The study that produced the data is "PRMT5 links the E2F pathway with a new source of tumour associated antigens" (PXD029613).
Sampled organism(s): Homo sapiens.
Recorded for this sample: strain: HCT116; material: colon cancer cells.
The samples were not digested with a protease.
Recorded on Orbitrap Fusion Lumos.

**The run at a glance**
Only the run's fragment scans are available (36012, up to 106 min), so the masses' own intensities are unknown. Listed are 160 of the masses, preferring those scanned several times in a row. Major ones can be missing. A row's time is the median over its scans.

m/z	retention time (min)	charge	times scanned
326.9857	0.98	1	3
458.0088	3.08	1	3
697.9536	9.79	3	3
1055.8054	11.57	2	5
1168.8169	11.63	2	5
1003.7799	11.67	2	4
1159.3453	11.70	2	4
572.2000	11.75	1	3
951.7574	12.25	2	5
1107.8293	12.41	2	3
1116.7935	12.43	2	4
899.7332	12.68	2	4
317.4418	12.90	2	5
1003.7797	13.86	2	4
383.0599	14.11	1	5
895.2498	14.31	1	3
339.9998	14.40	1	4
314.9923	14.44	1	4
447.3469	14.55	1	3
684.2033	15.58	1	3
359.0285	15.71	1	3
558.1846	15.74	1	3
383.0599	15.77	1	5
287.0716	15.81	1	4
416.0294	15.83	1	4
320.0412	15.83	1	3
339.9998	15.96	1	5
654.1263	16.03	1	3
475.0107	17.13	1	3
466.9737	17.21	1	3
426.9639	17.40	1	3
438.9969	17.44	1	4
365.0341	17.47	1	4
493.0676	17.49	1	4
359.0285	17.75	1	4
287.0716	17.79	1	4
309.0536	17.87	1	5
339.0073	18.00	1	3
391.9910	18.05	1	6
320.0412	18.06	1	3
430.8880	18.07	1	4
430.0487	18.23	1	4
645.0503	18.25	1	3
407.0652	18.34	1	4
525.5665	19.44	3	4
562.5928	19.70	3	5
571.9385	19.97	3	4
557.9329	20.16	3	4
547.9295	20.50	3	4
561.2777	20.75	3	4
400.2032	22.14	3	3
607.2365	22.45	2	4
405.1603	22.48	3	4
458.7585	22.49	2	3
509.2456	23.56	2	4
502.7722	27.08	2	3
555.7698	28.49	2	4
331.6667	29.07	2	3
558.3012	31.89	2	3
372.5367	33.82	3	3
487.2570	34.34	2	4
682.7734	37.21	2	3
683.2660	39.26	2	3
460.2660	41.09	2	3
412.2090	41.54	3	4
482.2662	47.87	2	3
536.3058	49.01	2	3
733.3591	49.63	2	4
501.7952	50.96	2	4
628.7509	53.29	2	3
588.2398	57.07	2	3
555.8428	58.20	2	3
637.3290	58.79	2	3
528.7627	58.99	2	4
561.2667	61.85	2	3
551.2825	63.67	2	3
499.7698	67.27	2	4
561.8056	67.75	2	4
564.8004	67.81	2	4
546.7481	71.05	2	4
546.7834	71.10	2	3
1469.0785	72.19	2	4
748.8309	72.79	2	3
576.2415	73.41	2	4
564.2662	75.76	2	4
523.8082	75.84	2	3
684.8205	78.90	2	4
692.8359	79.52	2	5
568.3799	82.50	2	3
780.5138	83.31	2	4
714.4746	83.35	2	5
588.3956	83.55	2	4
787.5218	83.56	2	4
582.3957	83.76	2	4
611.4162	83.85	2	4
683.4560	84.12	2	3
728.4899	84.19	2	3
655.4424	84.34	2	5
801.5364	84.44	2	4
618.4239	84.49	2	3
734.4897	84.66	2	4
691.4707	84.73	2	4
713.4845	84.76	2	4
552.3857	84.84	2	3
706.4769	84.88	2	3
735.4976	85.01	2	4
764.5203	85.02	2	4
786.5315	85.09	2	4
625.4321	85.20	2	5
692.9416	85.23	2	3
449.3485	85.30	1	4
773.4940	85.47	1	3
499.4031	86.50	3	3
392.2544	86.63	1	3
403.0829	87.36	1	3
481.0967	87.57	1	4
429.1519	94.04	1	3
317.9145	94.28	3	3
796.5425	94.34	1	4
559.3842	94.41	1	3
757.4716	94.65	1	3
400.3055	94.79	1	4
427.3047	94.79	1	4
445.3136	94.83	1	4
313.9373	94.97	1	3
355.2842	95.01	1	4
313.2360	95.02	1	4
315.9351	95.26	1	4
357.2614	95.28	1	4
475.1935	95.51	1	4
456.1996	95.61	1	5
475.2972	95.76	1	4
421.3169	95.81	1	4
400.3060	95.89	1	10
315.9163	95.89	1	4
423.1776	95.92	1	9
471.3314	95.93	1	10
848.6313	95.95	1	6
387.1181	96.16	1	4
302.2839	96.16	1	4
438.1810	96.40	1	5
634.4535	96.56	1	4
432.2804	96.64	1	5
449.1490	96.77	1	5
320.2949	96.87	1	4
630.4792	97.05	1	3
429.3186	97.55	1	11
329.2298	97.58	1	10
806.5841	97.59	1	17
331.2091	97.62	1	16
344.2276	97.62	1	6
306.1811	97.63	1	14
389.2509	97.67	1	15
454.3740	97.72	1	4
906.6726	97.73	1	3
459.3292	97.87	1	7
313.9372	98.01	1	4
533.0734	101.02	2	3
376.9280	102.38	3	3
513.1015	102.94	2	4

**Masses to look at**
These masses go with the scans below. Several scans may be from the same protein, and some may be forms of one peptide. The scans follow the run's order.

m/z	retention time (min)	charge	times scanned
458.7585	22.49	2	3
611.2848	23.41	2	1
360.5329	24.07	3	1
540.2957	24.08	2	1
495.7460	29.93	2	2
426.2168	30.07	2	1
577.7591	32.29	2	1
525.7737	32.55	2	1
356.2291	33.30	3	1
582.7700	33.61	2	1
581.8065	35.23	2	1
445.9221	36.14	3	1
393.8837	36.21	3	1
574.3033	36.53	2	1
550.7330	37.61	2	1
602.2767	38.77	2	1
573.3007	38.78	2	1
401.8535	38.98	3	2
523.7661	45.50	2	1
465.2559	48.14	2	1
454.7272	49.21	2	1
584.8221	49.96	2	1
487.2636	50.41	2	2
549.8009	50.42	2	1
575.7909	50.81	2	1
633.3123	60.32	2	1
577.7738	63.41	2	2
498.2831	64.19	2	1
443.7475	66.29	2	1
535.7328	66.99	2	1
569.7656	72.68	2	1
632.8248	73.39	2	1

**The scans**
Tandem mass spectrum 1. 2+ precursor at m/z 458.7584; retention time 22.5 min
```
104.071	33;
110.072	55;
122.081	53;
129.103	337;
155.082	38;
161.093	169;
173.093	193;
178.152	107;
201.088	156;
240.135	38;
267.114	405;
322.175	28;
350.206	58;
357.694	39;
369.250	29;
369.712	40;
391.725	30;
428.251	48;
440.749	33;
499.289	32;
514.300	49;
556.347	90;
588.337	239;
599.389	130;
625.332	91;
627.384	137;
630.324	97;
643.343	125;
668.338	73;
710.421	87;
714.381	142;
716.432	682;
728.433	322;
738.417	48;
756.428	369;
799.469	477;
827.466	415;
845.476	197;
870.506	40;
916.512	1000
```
Ions assigned: y2 +AA at 161.093 | y6 at 588.337 | y7 +K at 716.432 | y8 +E at 845.476 | b2 +AE at 201.088 | b5 +KGK at 514.300 | b6 +E at 643.343 | b6^2 at 322.175 | b7 +I at 756.428 | b8 +A at 827.466 | y7-NH3^2 at 350.206 | b6-H2O at 625.332 | b7-H2O at 738.417 | b7-H2O^2 at 369.712 | a2 at 173.093 | a7 at 728.433 | a8 at 799.469 | prec at 916.512 | int. GKEI at 428.251
ID: AEKGKEIAA, very high, 99%

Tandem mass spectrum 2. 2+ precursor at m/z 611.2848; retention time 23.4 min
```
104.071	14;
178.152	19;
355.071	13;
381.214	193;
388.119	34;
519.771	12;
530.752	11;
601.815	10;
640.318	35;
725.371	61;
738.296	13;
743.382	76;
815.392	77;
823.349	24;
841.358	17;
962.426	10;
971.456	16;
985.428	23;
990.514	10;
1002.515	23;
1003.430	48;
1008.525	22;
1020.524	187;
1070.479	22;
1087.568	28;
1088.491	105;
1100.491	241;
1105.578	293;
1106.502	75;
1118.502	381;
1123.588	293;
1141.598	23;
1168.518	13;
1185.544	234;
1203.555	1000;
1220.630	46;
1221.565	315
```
Ions assigned: nothing assigned
ID: no confident match

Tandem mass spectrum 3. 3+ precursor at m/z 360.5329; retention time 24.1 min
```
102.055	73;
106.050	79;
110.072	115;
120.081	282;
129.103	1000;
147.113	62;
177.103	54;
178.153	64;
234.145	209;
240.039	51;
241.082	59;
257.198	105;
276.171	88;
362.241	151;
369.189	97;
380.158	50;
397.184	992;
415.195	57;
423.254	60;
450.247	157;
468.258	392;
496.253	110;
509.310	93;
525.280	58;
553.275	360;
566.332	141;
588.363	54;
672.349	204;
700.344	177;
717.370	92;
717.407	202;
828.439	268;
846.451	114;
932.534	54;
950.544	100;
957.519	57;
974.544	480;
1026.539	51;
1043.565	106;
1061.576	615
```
Ions assigned: y1 +S at 106.050 | y2 +K at 234.145 | y3 +K at 362.241 | y4 +F at 509.310 | y5 +G at 566.332 | y8 +ERV at 950.544 | b3 +EER at 415.195 | b7 at 846.451 | b8 +K at 974.544 | y8-H2O at 932.534 | b2-H2O at 241.082 | b3-H2O at 397.184 | b4-H2O at 496.253 | b5-H2O at 553.275 | b6-H2O at 700.344 | b7-H2O at 828.439 | b8-NH3 at 957.519 | a1 at 102.055 | int. KK at 257.198 | int. FK at 276.171 | imm. F at 120.081
ID: EERVGFKKS, very high, 99%

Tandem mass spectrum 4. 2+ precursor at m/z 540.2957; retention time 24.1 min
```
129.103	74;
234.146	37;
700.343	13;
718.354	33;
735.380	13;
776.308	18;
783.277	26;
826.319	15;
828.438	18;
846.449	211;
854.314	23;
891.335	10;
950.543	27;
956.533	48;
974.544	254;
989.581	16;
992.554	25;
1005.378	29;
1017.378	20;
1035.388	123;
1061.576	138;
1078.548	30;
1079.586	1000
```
The same neutral mass as scan 3, at another charge and at about the same time. Recurring here: scan 3's b7, b8, y2 and y8.
Ions assigned: y2 +KS at 234.146 | y8 at 950.543 | b6 at 718.354 | b7 +K at 846.449 | b8 +K at 974.544 | b6-H2O at 700.343 | b7-H2O at 828.438 | b8-H2O at 956.533 | prec at 1079.586
ID: EERVGFKKS, very high, 99%

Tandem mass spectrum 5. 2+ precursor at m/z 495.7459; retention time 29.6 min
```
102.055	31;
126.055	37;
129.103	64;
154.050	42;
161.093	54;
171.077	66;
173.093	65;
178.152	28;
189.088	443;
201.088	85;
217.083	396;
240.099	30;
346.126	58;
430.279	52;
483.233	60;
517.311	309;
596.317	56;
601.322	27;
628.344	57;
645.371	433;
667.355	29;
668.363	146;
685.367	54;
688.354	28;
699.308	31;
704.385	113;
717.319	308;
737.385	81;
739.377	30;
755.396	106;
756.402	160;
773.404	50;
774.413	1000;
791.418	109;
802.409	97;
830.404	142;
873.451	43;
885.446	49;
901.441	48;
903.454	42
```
Ions assigned: y2 +AA at 161.093 | y4 +RL at 430.279 | y5 +S at 517.311 | y6 +Q at 645.371 | y7 +E at 774.413 | y8 +E at 903.454 | b2 +SE at 217.083 | b3 +E at 346.126 | b6 +QSR at 717.319 | b7 +L at 830.404 | b8 +A at 901.441 | y6-NH3 at 628.344 | y7-H2O at 756.402 | y8-H2O at 885.446 | b6-H2O at 699.308 | a2 at 189.088 | a7 at 802.409 | a8 at 873.451 | imm. E at 102.055
ID: SEEQSRLAA, very high, 99%

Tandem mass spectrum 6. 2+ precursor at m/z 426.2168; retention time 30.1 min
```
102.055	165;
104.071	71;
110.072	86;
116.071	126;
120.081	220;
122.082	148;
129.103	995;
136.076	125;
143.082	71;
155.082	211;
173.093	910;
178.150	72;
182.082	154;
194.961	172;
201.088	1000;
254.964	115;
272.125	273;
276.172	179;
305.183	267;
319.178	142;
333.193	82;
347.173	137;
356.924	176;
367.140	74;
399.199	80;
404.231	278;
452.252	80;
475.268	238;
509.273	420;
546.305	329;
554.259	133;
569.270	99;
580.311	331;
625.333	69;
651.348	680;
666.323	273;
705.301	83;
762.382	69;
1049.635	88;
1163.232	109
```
Ions assigned: y3 +KAS at 305.183 | y4 +F at 452.252 | y5 +G at 509.273 | y6 +A at 580.311 | y7 +A at 651.348 | b2 +AE at 201.088 | b3 +A at 272.125 | y8-H2O at 762.382 | a2 at 173.093 | int. AA at 143.082 | int. FK at 276.172 | int. GFK at 333.193 | int. AAGF at 347.173 | int. AGFK at 404.231 | imm. E at 102.055 | imm. F at 120.081
ID: AEAAGFKAS, very high, 99%

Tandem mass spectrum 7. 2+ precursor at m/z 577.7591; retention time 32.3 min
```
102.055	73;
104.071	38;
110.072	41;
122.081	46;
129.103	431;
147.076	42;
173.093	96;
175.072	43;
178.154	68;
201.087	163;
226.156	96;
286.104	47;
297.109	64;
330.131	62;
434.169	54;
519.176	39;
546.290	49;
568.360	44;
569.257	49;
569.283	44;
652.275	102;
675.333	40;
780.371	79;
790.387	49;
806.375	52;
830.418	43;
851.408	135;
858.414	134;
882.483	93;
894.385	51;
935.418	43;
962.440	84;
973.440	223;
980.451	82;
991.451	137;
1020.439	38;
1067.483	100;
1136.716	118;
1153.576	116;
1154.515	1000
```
Ions assigned: y2 +DY at 297.109 | y3 +H at 434.169 | y5 +AF at 652.275 | y6 +K at 780.371 | y7 +A at 851.408 | y8 +E at 980.451 | y9 +S at 1067.483 | b2 +SS at 175.072 | b8 at 858.414 | b9 +D at 973.440 | y8-H2O at 962.440 | b3-H2O at 286.104 | a2 at 147.076 | a8 at 830.418 | prec at 1154.515 | imm. E at 102.055 | imm. H at 110.072
ID: SSEAKAFHDY, very high, 99%

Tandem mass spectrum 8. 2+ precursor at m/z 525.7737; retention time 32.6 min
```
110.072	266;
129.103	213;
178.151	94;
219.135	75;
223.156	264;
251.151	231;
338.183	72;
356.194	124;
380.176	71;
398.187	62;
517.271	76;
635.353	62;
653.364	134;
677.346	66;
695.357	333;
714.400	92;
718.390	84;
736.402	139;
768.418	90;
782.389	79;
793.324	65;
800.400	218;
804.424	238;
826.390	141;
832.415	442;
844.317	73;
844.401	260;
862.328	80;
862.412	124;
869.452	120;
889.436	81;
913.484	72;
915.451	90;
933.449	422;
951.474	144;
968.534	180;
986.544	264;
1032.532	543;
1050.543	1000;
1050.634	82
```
Ions assigned: y2 +TV at 219.135 | y3 +H at 356.194 | y6 +PTV at 653.364 | y7 +M[Oxidation] at 800.400 | y8 +I at 913.484 | b2 +HI at 251.151 | b3 +M[Oxidation] at 398.187 | b6 +PTV at 695.357 | b7 +H at 832.415 | y3-H2O at 338.183 | y6-H2O at 635.353 | y7-CH4SO at 736.402 | y7-H2O at 782.389 | b3-H2O at 380.176 | b6-H2O at 677.346 | b7-CH4SO at 768.418 | b8-H2O at 915.451 | a2 at 223.156 | a7 at 804.424 | prec at 1050.543 | imm. H at 110.072
ID: HIM[Oxidation]PTVHTV, very high, 99%

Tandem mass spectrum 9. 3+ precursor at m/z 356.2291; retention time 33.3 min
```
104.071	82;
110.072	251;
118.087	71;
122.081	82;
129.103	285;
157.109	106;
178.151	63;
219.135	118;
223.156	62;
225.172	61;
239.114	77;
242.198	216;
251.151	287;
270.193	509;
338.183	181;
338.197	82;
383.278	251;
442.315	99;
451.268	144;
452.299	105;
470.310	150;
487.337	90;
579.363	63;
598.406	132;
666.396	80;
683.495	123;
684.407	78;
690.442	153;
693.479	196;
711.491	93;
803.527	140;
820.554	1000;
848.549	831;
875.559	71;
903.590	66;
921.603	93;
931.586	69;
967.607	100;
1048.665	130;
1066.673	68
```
Ions assigned: y1 +V at 118.087 | y2 +T at 219.135 | y6 at 684.407 | b2 +RI at 270.193 | b3 +L at 383.278 | b4 +S at 470.310 | b5 +K at 598.406 | b6 +L at 711.491 | b7 +H at 848.549 | y3-H2O at 338.183 | y4-H2O at 451.268 | y5-H2O at 579.363 | y6-H2O at 666.396 | b4-H2O at 452.299 | b6-H2O at 693.479 | b8-H2O at 931.586 | a2 at 242.198 | a4 at 442.315 | a6 at 683.495 | a7 at 820.554 | prec at 1066.673 | int. LH-CO at 223.156 | int. HT at 239.114 | int. LH at 251.151 | imm. H at 110.072
ID: RILSKLHTV, very high, 99%

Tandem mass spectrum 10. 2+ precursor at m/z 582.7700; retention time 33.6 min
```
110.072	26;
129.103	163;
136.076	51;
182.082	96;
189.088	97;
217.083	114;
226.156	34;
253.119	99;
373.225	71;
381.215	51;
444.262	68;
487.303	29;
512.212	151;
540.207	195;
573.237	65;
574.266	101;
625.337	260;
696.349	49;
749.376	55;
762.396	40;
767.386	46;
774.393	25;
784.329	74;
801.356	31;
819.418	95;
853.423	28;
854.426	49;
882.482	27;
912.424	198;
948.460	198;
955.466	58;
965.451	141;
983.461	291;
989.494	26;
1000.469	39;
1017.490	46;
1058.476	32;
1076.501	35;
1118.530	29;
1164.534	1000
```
Ions assigned: y1 +Y at 182.082 | y2 +A at 253.119 | y3 +K at 381.215 | y5 +PF at 625.337 | y6 +H at 762.396 | y7 +G at 819.418 | y8 +E at 948.460 | b2 +SE at 217.083 | b5 +EGH at 540.207 | b7 +PF at 784.329 | b8 +K at 912.424 | b9 +A at 983.461 | b9-H2O at 965.451 | a2 at 189.088 | a5 at 512.212 | a9 at 955.466 | prec at 1164.534 | int. PFK at 373.225 | int. PFKA at 444.262 | imm. H at 110.072 | imm. Y at 136.076
ID: SEEGHPFKAY, moderate, 75%; TDEGHPFKAY, very low, 10%
The evidence is split between these peptides.

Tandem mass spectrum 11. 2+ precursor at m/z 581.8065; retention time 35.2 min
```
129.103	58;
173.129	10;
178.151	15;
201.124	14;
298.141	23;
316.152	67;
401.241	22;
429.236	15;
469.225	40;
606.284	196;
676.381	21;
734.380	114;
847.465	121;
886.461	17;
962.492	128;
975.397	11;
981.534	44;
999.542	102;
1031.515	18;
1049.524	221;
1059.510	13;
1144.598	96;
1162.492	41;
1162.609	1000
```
Ions assigned: y3 +MRY at 469.225 | y4 +H at 606.284 | y5 +K at 734.380 | y6 +L at 847.465 | y7 +D at 962.492 | y8 +S at 1049.524 | b2 +LS at 201.124 | b3 +D at 316.152 | b4 +L at 429.236 | b8 at 981.534 | y8-H2O at 1031.515 | b3-H2O at 298.141 | b6-H2O at 676.381 | a2 at 173.129 | a4 at 401.241 | prec at 1162.609
ID: LSDLKHMRY, very high, 99%

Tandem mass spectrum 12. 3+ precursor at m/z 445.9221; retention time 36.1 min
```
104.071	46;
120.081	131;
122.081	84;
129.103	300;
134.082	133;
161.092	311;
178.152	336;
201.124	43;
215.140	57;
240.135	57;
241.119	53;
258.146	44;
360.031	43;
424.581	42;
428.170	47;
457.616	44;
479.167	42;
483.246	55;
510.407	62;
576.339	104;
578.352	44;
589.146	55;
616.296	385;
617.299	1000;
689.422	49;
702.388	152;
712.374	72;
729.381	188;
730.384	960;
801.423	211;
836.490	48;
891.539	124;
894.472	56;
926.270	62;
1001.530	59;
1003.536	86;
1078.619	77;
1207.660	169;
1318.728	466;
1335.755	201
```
Ions assigned: y5 at 576.339 | y6 +L at 689.422 | y7 +F at 836.490 | y9 +IE at 1078.619 | y10 +E at 1207.660 | b2 +KE at 258.146 | b2-H2O at 240.135 | b2-NH3 at 241.119 | b4-NH3 at 483.246 | prec at 1335.755 | imm. F at 120.081
ID: KEIEFLKKETA, high, 90%

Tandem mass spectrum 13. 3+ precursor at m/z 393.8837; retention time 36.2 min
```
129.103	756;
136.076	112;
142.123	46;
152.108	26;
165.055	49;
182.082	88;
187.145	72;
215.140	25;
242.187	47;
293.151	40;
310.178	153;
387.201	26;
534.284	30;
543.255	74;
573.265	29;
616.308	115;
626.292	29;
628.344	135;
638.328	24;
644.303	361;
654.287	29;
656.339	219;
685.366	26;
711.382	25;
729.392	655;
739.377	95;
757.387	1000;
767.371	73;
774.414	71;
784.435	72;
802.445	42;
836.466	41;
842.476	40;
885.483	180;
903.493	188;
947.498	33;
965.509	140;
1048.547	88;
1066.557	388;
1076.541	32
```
Ions assigned: y1 +Y at 182.082 | y2 +K at 310.178 | y7 at 836.466 | y8 +E at 965.509 | y9 +T at 1066.557 | b2 +LT at 215.140 | b7 at 757.387 | y2-NH3 at 293.151 | y8-H2O at 947.498 | y9-H2O at 1048.547 | b7-H2O at 739.377 | a2 at 187.145 | a7 at 729.392 | int. LK at 242.187 | int. TER at 387.201 | imm. Y at 136.076
ID: LTEREGALKY, very high, 99%

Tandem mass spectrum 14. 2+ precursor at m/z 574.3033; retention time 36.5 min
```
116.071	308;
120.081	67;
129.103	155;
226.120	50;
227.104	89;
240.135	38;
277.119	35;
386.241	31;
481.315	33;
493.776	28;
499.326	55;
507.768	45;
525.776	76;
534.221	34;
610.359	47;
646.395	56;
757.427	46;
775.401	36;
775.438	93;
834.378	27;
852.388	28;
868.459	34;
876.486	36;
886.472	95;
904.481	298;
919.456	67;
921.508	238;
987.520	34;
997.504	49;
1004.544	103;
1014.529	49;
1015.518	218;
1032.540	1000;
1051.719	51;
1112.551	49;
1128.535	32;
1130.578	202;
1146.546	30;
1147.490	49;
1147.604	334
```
Ions assigned: y1 +P at 116.071 | b3 +KEK at 386.241 | b4 +I at 499.326 | b5 +F at 646.395 | b6 +E at 775.438 | b7 +E at 904.481 | b8 +Q at 1032.540 | y2-H2O at 226.120 | y2-NH3 at 227.104 | b2-H2O at 240.135 | b4-H2O at 481.315 | b6-H2O at 757.427 | b7-H2O at 886.472 | b8-H2O at 1014.529 | b8-NH3 at 1015.518 | b8-H2O^2 at 507.768 | a7 at 876.486 | a8 at 1004.544 | prec at 1147.604 | int. FE at 277.119 | int. FEEQ at 534.221 | imm. F at 120.081
ID: KEKIFEEQP, very high, 99%

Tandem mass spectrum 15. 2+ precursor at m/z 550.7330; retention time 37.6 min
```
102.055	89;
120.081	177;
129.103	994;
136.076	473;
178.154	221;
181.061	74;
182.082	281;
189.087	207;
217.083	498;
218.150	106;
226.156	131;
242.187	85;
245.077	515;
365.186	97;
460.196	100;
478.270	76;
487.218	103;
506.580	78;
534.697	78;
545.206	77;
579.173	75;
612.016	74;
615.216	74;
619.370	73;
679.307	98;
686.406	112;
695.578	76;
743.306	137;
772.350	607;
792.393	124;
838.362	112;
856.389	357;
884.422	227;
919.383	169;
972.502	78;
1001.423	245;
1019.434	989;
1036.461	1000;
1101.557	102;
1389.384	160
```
Ions assigned: y1 +Y at 182.082 | y6 at 743.306 | y7 +L at 856.389 | b2 +DE at 245.077 | b7 at 772.350 | b8 +M[Oxidation] at 919.383 | b8^2 at 460.196 | y6-CH4SO at 679.307 | y7-CH4SO at 792.393 | a2 at 217.083 | imm. E at 102.055 | imm. Y at 136.076
ID: DELKGDNM[Oxidation]Y, very high, 99%

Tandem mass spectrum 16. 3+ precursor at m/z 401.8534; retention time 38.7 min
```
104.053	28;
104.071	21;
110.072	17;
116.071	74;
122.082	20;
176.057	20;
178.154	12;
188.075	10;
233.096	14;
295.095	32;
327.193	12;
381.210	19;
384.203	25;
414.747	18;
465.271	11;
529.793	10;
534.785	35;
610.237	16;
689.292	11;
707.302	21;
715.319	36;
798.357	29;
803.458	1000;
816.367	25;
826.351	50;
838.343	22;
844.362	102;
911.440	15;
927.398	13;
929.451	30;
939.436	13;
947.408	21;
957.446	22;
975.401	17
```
Ions assigned: y1 +P at 116.071 | b6 at 838.343 | b7 +H at 975.401 | a2 at 233.096 | a7 at 947.408 | imm. M at 104.053 | imm. H at 110.072
ID: MEEEYRHIP, high, 90%

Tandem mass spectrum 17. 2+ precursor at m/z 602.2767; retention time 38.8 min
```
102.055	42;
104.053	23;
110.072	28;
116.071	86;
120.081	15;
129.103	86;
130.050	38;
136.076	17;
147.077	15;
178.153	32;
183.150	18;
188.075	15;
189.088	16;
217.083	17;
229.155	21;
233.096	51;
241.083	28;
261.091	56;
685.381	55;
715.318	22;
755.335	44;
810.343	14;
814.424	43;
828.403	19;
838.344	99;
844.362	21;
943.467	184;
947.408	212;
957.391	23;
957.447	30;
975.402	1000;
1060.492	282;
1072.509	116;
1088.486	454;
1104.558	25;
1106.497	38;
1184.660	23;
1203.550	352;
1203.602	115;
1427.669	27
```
The same neutral mass as scan 16, in a different charge state and at about the same time. Recurring here: that scan's b6, b7 and y1.
Ions assigned: y1 +P at 116.071 | y2 +I at 229.155 | y5 +YRH at 685.381 | y6 +E at 814.424 | y7 +E at 943.467 | y8 +E at 1072.509 | b2 +ME at 261.091 | b6 at 838.344 | b7 +H at 975.402 | b8 +I at 1088.486 | b7-H2O at 957.391 | a2 at 233.096 | a6 at 810.343 | a7 at 947.408 | a8 at 1060.492 | prec at 1203.550 | imm. E at 102.055 | imm. M at 104.053 | imm. H at 110.072 | imm. Y at 136.076
ID: MEEEYRHIP, very high, 99%

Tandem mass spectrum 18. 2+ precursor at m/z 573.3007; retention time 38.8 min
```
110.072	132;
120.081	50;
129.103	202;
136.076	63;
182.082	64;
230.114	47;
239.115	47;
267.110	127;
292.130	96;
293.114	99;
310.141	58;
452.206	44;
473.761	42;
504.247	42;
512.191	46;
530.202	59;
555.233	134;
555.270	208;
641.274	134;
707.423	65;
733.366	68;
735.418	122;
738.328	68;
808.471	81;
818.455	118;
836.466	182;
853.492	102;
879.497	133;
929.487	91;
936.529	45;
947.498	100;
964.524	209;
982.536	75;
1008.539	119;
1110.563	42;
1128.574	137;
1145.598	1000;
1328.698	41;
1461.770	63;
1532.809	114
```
Ions assigned: y1 +Y at 182.082 | y2 +Q at 310.141 | y7 at 879.497 | y8 +E at 1008.539 | b2 +HE at 267.110 | b6 at 735.418 | b7 +T at 836.466 | b8 +Q at 964.524 | y2-H2O at 292.130 | y2-NH3 at 293.114 | b7-H2O at 818.455 | b8-NH3 at 947.498 | b8-H2O^2 at 473.761 | a2 at 239.115 | a6 at 707.423 | a7 at 808.471 | a8 at 936.529 | prec at 1145.598 | imm. H at 110.072 | imm. Y at 136.076
ID: HELKNLTQY, very high, 99%

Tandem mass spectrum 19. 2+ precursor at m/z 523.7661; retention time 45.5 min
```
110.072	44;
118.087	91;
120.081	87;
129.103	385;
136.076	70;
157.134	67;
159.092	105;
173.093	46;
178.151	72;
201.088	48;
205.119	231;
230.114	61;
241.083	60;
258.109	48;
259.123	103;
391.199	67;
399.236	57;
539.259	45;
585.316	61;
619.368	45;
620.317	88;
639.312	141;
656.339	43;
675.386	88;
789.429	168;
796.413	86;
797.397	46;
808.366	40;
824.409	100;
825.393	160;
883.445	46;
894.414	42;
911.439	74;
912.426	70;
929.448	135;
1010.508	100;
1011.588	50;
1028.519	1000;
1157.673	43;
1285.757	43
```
Ions assigned: y1 +V at 118.087 | y2 +S at 205.119 | y3 +W at 391.199 | y6 +GKV at 675.386 | y7 +N at 789.429 | b2 +QE at 258.109 | b6 at 656.339 | b8 +WS at 929.448 | b2-NH3 at 241.083 | b5-H2O at 539.259 | b6-NH3 at 639.312 | b7-H2O at 824.409 | b7-NH3 at 825.393 | b8-H2O at 911.439 | b8-NH3 at 912.426 | a2 at 230.114 | int. NGKV at 399.236 | imm. W at 159.092
ID: QENGKVWSV, very high, 99%

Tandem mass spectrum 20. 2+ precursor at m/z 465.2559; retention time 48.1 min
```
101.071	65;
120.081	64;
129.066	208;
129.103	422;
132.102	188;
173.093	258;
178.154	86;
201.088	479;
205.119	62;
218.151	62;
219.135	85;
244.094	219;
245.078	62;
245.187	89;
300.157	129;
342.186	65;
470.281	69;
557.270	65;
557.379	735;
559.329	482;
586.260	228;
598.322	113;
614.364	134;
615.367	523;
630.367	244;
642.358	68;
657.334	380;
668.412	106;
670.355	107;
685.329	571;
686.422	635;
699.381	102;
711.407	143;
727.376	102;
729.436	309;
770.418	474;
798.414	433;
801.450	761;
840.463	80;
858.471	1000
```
Ions assigned: y1 +L at 132.102 | y2 +L at 245.187 | y5 +GRV at 557.379 | y6 +E at 686.422 | y7 +D at 801.450 | y8 +G at 858.471 | b2 +AG at 129.066 | b3 +D at 244.094 | b6 +EGR at 586.260 | b7 +V at 685.329 | b8 +L at 798.414 | y6-H2O at 668.412 | y8-H2O at 840.463 | a2 at 101.071 | a7 at 657.334 | a8 at 770.418 | int. DE at 245.078
ID: AGDEGRVLL, very high, 99%

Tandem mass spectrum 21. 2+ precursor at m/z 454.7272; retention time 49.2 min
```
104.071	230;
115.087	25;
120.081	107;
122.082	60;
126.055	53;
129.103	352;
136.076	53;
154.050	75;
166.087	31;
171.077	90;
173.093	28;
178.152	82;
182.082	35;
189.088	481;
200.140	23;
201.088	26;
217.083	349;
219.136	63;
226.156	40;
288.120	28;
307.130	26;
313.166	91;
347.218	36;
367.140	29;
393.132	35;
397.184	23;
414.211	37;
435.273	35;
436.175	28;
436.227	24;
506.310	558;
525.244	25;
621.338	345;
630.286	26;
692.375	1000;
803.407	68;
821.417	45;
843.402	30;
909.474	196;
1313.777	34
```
Ions assigned: y1 +F at 166.087 | y3 +RI at 435.273 | y4 +A at 506.310 | y5 +D at 621.338 | y6 +A at 692.375 | y7 +E at 821.417 | b2 +SE at 217.083 | b3 +A at 288.120 | b6 +DAR at 630.286 | y7-H2O at 803.407 | b6-NH3^2 at 307.130 | a2 at 189.088 | int. EA-CO at 173.093 | int. EA at 201.088 | int. ADAR at 414.211 | imm. F at 120.081
ID: SEADARIF, very high, 99%

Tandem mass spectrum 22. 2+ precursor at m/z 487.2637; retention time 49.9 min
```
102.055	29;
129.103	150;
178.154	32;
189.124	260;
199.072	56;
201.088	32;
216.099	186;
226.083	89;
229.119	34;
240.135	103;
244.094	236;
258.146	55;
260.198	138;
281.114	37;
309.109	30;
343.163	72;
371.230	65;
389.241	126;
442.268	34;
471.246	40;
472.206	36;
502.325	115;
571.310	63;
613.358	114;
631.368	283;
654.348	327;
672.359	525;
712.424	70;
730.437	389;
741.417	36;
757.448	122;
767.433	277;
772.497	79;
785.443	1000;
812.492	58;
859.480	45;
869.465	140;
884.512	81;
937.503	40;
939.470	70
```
Ions assigned: y2 +KL at 260.198 | y3 +E at 389.241 | y4 +I at 502.325 | y5 +E at 631.368 | y6 +V at 730.437 | y7 +E at 859.480 | b2 +NE at 244.094 | b3 +V at 343.163 | b4 +E at 472.206 | y3-H2O at 371.230 | y5-H2O at 613.358 | y6-H2O at 712.424 | b2-H2O at 226.083 | a2 at 216.099 | int. EVEI at 471.246 | imm. E at 102.055
ID: NEVEIEKL, very high, 99%

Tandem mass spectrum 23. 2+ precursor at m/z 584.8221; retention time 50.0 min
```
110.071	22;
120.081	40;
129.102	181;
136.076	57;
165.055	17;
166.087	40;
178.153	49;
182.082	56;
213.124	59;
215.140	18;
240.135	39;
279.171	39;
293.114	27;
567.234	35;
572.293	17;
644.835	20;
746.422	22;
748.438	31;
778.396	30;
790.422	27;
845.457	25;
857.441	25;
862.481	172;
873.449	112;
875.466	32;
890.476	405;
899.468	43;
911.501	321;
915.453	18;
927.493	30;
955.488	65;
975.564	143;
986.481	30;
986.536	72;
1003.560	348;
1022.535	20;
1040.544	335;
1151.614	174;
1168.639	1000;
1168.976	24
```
Ions assigned: y1 +F at 166.087 | y2 +I at 279.171 | y6 at 748.438 | y7 +Y at 911.501 | y8 +E at 1040.544 | b7 at 890.476 | b8 +I at 1003.560 | y8-H2O at 1022.535 | b2-H2O at 240.135 | b7-NH3 at 873.449 | b8-NH3 at 986.536 | a7 at 862.481 | a8 at 975.564 | prec at 1168.639 | int. EY at 293.114 | imm. F at 120.081 | imm. Y at 136.076
ID: KEYERAIIF, high, 95%

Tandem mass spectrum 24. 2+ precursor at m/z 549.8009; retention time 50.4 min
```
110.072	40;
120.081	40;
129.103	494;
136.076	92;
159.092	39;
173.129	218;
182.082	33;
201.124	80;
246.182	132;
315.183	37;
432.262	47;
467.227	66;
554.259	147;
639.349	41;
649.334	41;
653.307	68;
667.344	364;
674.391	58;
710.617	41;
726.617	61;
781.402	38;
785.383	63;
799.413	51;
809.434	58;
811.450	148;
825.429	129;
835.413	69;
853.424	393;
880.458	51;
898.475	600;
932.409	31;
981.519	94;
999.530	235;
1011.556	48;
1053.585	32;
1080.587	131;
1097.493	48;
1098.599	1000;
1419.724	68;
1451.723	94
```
Ions assigned: y2 +KV at 246.182 | y3 +W at 432.262 | y5 +EL at 674.391 | y6 +H at 811.450 | y7 +S at 898.475 | b2 +SL at 201.124 | b5 +SHE at 554.259 | b6 +L at 667.344 | b7 +W at 853.424 | b8 +K at 981.519 | b6-H2O at 649.334 | b7-H2O at 835.413 | a2 at 173.129 | a6 at 639.349 | a7 at 825.429 | prec at 1098.599 | int. WK at 315.183 | int. LSHE at 467.227 | imm. H at 110.072 | imm. W at 159.092
ID: SLSHELWKV, very high, 99%

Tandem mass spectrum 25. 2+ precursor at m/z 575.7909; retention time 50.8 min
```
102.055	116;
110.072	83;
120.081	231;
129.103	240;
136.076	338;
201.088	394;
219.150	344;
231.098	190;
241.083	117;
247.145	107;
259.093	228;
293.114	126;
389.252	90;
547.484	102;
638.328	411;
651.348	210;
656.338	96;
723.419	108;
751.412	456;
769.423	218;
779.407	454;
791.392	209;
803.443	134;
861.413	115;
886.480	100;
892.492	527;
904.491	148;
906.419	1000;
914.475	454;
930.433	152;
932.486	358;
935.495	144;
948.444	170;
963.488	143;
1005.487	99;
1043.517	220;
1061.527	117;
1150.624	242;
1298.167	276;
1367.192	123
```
Ions assigned: y5 at 651.348 | y6 +Q at 779.407 | y7 +I at 892.492 | b2 +EE at 259.093 | b5 +IQR at 656.338 | b6 +L at 769.423 | b7 +Y at 932.486 | b8 +E at 1061.527 | y2-H2O at 201.088 | b2-H2O at 241.083 | b5-H2O at 638.328 | b6-H2O at 751.412 | b7-H2O at 914.475 | b8-H2O at 1043.517 | a1 at 102.055 | a2 at 231.098 | a7 at 904.491 | int. YE at 293.114 | imm. Y at 136.076
ID: EEIQRLYEA, very high, 99%

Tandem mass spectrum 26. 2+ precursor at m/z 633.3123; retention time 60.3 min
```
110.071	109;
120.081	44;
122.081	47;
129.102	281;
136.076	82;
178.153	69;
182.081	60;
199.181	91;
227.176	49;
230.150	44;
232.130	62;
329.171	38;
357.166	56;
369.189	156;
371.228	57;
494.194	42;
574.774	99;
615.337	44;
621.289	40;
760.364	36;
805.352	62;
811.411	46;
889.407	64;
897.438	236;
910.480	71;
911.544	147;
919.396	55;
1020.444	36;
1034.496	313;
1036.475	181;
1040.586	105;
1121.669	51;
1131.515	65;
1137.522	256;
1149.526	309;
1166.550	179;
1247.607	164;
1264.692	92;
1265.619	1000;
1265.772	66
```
Ions assigned: y2 +NV at 232.130 | y3 +H at 369.189 | y6 +DYL at 760.364 | y7 +E at 889.407 | y8 +F at 1036.475 | y9 +T at 1137.522 | b2 +KT at 230.150 | b5 +FED at 621.289 | b7 +YL at 897.438 | b8 +H at 1034.496 | b9^2 +N at 574.774 | b9-NH3 at 1131.515 | prec at 1265.619 | imm. H at 110.071 | imm. F at 120.081 | imm. Y at 136.076
ID: KTFEDYLHNV, very high, 99%

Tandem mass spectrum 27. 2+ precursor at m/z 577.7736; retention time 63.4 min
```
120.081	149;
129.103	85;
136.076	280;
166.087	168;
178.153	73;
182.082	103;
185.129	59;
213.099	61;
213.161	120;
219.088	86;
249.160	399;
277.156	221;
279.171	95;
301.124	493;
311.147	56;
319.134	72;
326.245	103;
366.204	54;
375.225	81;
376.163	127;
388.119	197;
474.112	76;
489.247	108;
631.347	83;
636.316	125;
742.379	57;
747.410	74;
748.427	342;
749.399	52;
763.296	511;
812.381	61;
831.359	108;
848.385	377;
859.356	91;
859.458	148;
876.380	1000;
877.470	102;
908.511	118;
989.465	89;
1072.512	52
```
Ions assigned: y1 +F at 166.087 | y2 +I at 279.171 | b6 at 763.296 | b7 +I at 876.380 | b8 +I at 989.465 | b7-CH4SO at 812.381 | b7-NH3 at 859.356 | a7 at 848.385 | imm. F at 120.081
ID: DEM[Oxidation]KENIIF, high, 90%

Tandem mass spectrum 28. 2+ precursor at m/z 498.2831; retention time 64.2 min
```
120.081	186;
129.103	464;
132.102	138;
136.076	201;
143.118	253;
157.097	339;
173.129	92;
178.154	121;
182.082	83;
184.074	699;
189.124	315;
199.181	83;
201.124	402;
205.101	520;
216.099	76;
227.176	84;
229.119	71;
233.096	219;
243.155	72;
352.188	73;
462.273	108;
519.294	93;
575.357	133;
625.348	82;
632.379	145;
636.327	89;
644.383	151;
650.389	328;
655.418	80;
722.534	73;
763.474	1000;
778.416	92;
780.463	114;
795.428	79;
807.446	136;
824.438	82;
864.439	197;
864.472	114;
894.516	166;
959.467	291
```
Ions assigned: y1 +I at 132.102 | y2 +G at 189.124 | y3 +Y at 352.188 | y6 +KGL at 650.389 | y7 +I at 763.474 | y8 +M at 894.516 | b2 +TM at 233.096 | b6 at 644.383 | b7 +Y at 807.446 | b8 +G at 864.472 | a2 at 205.101 | int. KGLY at 462.273 | imm. Y at 136.076
ID: TMIKGLYGI, very high, 99%

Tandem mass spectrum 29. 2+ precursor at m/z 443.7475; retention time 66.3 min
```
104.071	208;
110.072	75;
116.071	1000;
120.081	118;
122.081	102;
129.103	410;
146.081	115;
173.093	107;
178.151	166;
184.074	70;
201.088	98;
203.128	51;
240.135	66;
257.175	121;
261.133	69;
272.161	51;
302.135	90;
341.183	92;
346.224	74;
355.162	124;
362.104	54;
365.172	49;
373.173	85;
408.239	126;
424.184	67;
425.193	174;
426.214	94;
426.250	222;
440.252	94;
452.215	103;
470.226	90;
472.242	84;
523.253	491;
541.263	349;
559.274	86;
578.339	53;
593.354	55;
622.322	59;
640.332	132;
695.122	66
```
Ions assigned: y1 +P at 116.071 | b2 +AE at 201.088 | b3 +T at 302.135 | b4 +A at 373.173 | b5 +V at 472.242 | b6 +S at 559.274 | b4-H2O at 355.162 | b6-H2O at 541.263 | b7-H2O at 640.332 | a2 at 173.093 | int. TAV at 272.161
ID: AETAVSVIP, high, 95%

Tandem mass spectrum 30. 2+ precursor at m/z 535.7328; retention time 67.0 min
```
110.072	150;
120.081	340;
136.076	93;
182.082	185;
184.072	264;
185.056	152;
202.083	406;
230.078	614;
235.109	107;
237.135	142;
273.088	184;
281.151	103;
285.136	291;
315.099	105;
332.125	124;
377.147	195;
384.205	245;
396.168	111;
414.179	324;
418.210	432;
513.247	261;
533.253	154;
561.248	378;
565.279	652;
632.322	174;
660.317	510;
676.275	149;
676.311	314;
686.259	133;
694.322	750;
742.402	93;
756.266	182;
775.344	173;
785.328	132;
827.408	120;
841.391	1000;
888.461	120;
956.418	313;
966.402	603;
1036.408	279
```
Ions assigned: y1 +Y at 182.082 | y2 +V at 281.151 | y3 +H at 418.210 | y4 +F at 565.279 | y5 +E at 694.322 | y6 +F at 841.391 | y7 +D at 956.418 | b2 +ND at 230.078 | b3 +F at 377.147 | y5-H2O at 676.311 | a2 at 202.083 | int. HV at 237.135 | int. FH at 285.136 | int. FHV at 384.205 | int. EFH-H2O at 396.168 | int. EFH at 414.179 | int. EFHV at 513.247 | int. FEFH at 561.248 | imm. H at 110.072 | imm. F at 120.081 | imm. Y at 136.076
ID: NDFEFHVY, very high, 99%

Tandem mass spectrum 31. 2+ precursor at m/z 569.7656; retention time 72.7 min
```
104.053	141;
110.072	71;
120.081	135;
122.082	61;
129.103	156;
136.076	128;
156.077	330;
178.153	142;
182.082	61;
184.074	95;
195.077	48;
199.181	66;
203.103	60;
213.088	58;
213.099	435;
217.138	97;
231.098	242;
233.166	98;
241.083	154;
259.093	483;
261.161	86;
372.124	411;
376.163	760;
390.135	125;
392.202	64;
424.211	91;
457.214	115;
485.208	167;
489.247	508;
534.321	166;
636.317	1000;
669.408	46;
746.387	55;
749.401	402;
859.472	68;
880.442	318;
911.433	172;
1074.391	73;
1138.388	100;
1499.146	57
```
Ions assigned: y1 +H at 156.077 | y2 +G at 213.099 | y3 +Y at 376.163 | y4 +I at 489.247 | y5 +F at 636.317 | y6 +L at 749.401 | y7 +M at 880.442 | b2 +EE at 259.093 | b3 +M at 390.135 | b2-H2O at 241.083 | b3-H2O at 372.124 | b4-H2O at 485.208 | a2 at 231.098 | int. LF-CO at 233.166 | int. LF at 261.161 | int. MLF at 392.202 | imm. M at 104.053 | imm. H at 110.072 | imm. F at 120.081 | imm. Y at 136.076
ID: EEMLFIYGH, very high, 99%

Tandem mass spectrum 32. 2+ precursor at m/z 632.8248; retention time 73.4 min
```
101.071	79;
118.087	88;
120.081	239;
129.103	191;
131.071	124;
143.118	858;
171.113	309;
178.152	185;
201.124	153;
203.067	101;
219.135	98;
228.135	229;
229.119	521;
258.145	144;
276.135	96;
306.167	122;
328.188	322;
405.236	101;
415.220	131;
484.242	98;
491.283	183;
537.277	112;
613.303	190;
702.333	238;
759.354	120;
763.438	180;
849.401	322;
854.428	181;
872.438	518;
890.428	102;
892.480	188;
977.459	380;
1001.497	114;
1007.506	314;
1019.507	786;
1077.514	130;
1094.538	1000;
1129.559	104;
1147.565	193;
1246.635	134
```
Ions assigned: y1 +V at 118.087 | y6 at 763.438 | y7 +E at 892.480 | y8 +D at 1007.506 | y9 +S at 1094.538 | b2 +GL at 171.113 | b3 +S at 258.145 | b7 at 759.354 | b8 +L at 872.438 | b9 +F at 1019.507 | b10 +Q at 1147.565 | y2-H2O at 228.135 | y2-NH3 at 229.119 | y9-NH3 at 1077.514 | b8-H2O at 854.428 | b9-H2O at 1001.497 | b10-H2O at 1129.559 | a2 at 143.118 | int. LS at 201.124 | int. SD at 203.067 | int. FQ at 276.135 | imm. Q at 101.071 | imm. F at 120.081
ID: GLSDEEKLFQV, very high, 99%

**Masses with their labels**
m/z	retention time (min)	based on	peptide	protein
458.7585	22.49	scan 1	AEKGKEIAA	BLTP1
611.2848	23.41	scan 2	unassigned	-
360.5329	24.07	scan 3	EERVGFKKS	LZTR1
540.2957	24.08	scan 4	EERVGFKKS	LZTR1
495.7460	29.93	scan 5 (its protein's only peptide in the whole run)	SEEQSRLAA	TBP (or a close relative) (rests on one peptide)
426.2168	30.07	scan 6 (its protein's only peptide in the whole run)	AEAAGFKAS	IFT56 (rests on one peptide)
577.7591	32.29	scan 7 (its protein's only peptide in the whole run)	SSEAKAFHDY	SSBP2 (or a close relative) (rests on one peptide)
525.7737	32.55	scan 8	HIM[Oxidation]PTVHTV	ADNP2
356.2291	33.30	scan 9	RILSKLHTV	PIPSL (or a close relative)
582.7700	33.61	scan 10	SEEGHPFKAY (uncertain)	-
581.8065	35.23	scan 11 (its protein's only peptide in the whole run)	LSDLKHMRY	HAUS6 (rests on one peptide)
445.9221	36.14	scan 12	KEIEFLKKETA	PPP1R9B
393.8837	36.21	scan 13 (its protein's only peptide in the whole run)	LTEREGALKY	ADAP1 (rests on one peptide)
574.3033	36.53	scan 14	KEKIFEEQP	CABIN1
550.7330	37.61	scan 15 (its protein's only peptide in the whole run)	DELKGDNM[Oxidation]Y	USP20 (or a close relative) (rests on one peptide)
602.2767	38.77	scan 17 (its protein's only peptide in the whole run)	MEEEYRHIP	FUT2 (rests on one peptide)
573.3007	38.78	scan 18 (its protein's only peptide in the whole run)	HELKNLTQY	AK3 (rests on one peptide)
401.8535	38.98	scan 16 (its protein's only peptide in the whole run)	MEEEYRHIP	FUT2 (rests on one peptide)
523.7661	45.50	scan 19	QENGKVWSV	CADM4
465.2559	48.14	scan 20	AGDEGRVLL	FBXO46
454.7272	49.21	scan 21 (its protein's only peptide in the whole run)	SEADARIF	IRF7 (rests on one peptide)
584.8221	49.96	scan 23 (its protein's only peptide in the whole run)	KEYERAIIF	STOM (rests on one peptide)
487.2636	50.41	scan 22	NEVEIEKL	SMC1A
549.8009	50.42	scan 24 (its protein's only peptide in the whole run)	SLSHELWKV	TNRC6C (rests on one peptide)
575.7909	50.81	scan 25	EEIQRLYEA	CABIN1
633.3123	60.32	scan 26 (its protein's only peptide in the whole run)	KTFEDYLHNV	INSR (rests on one peptide)
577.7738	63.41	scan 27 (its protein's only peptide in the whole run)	DEM[Oxidation]KENIIF	PARP9 (rests on one peptide)
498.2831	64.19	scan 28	TMIKGLYGI	LDHA
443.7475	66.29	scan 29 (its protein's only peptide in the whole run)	AETAVSVIP	DLGAP5 (rests on one peptide)
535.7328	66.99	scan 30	NDFEFHVY	BLTP1
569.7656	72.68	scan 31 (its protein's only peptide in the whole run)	EEMLFIYGH	DBI (rests on one peptide)
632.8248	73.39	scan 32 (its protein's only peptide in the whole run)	GLSDEEKLFQV	TMCO3 (rests on one peptide)

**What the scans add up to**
- Scans 1 and 30: 2 peptides of Bridge-like lipid transfer protein family member 1 (BLTP1, Q2LD37). These scans cover residues 132-139 and 1812-1820 of its 5005 residues.
- Scans 14 and 25: 2 peptides of Calcineurin-binding protein cabin-1 (CABIN1, Q9Y6J0). These scans cover residues 198-206 and 694-702 of its 2220 residues.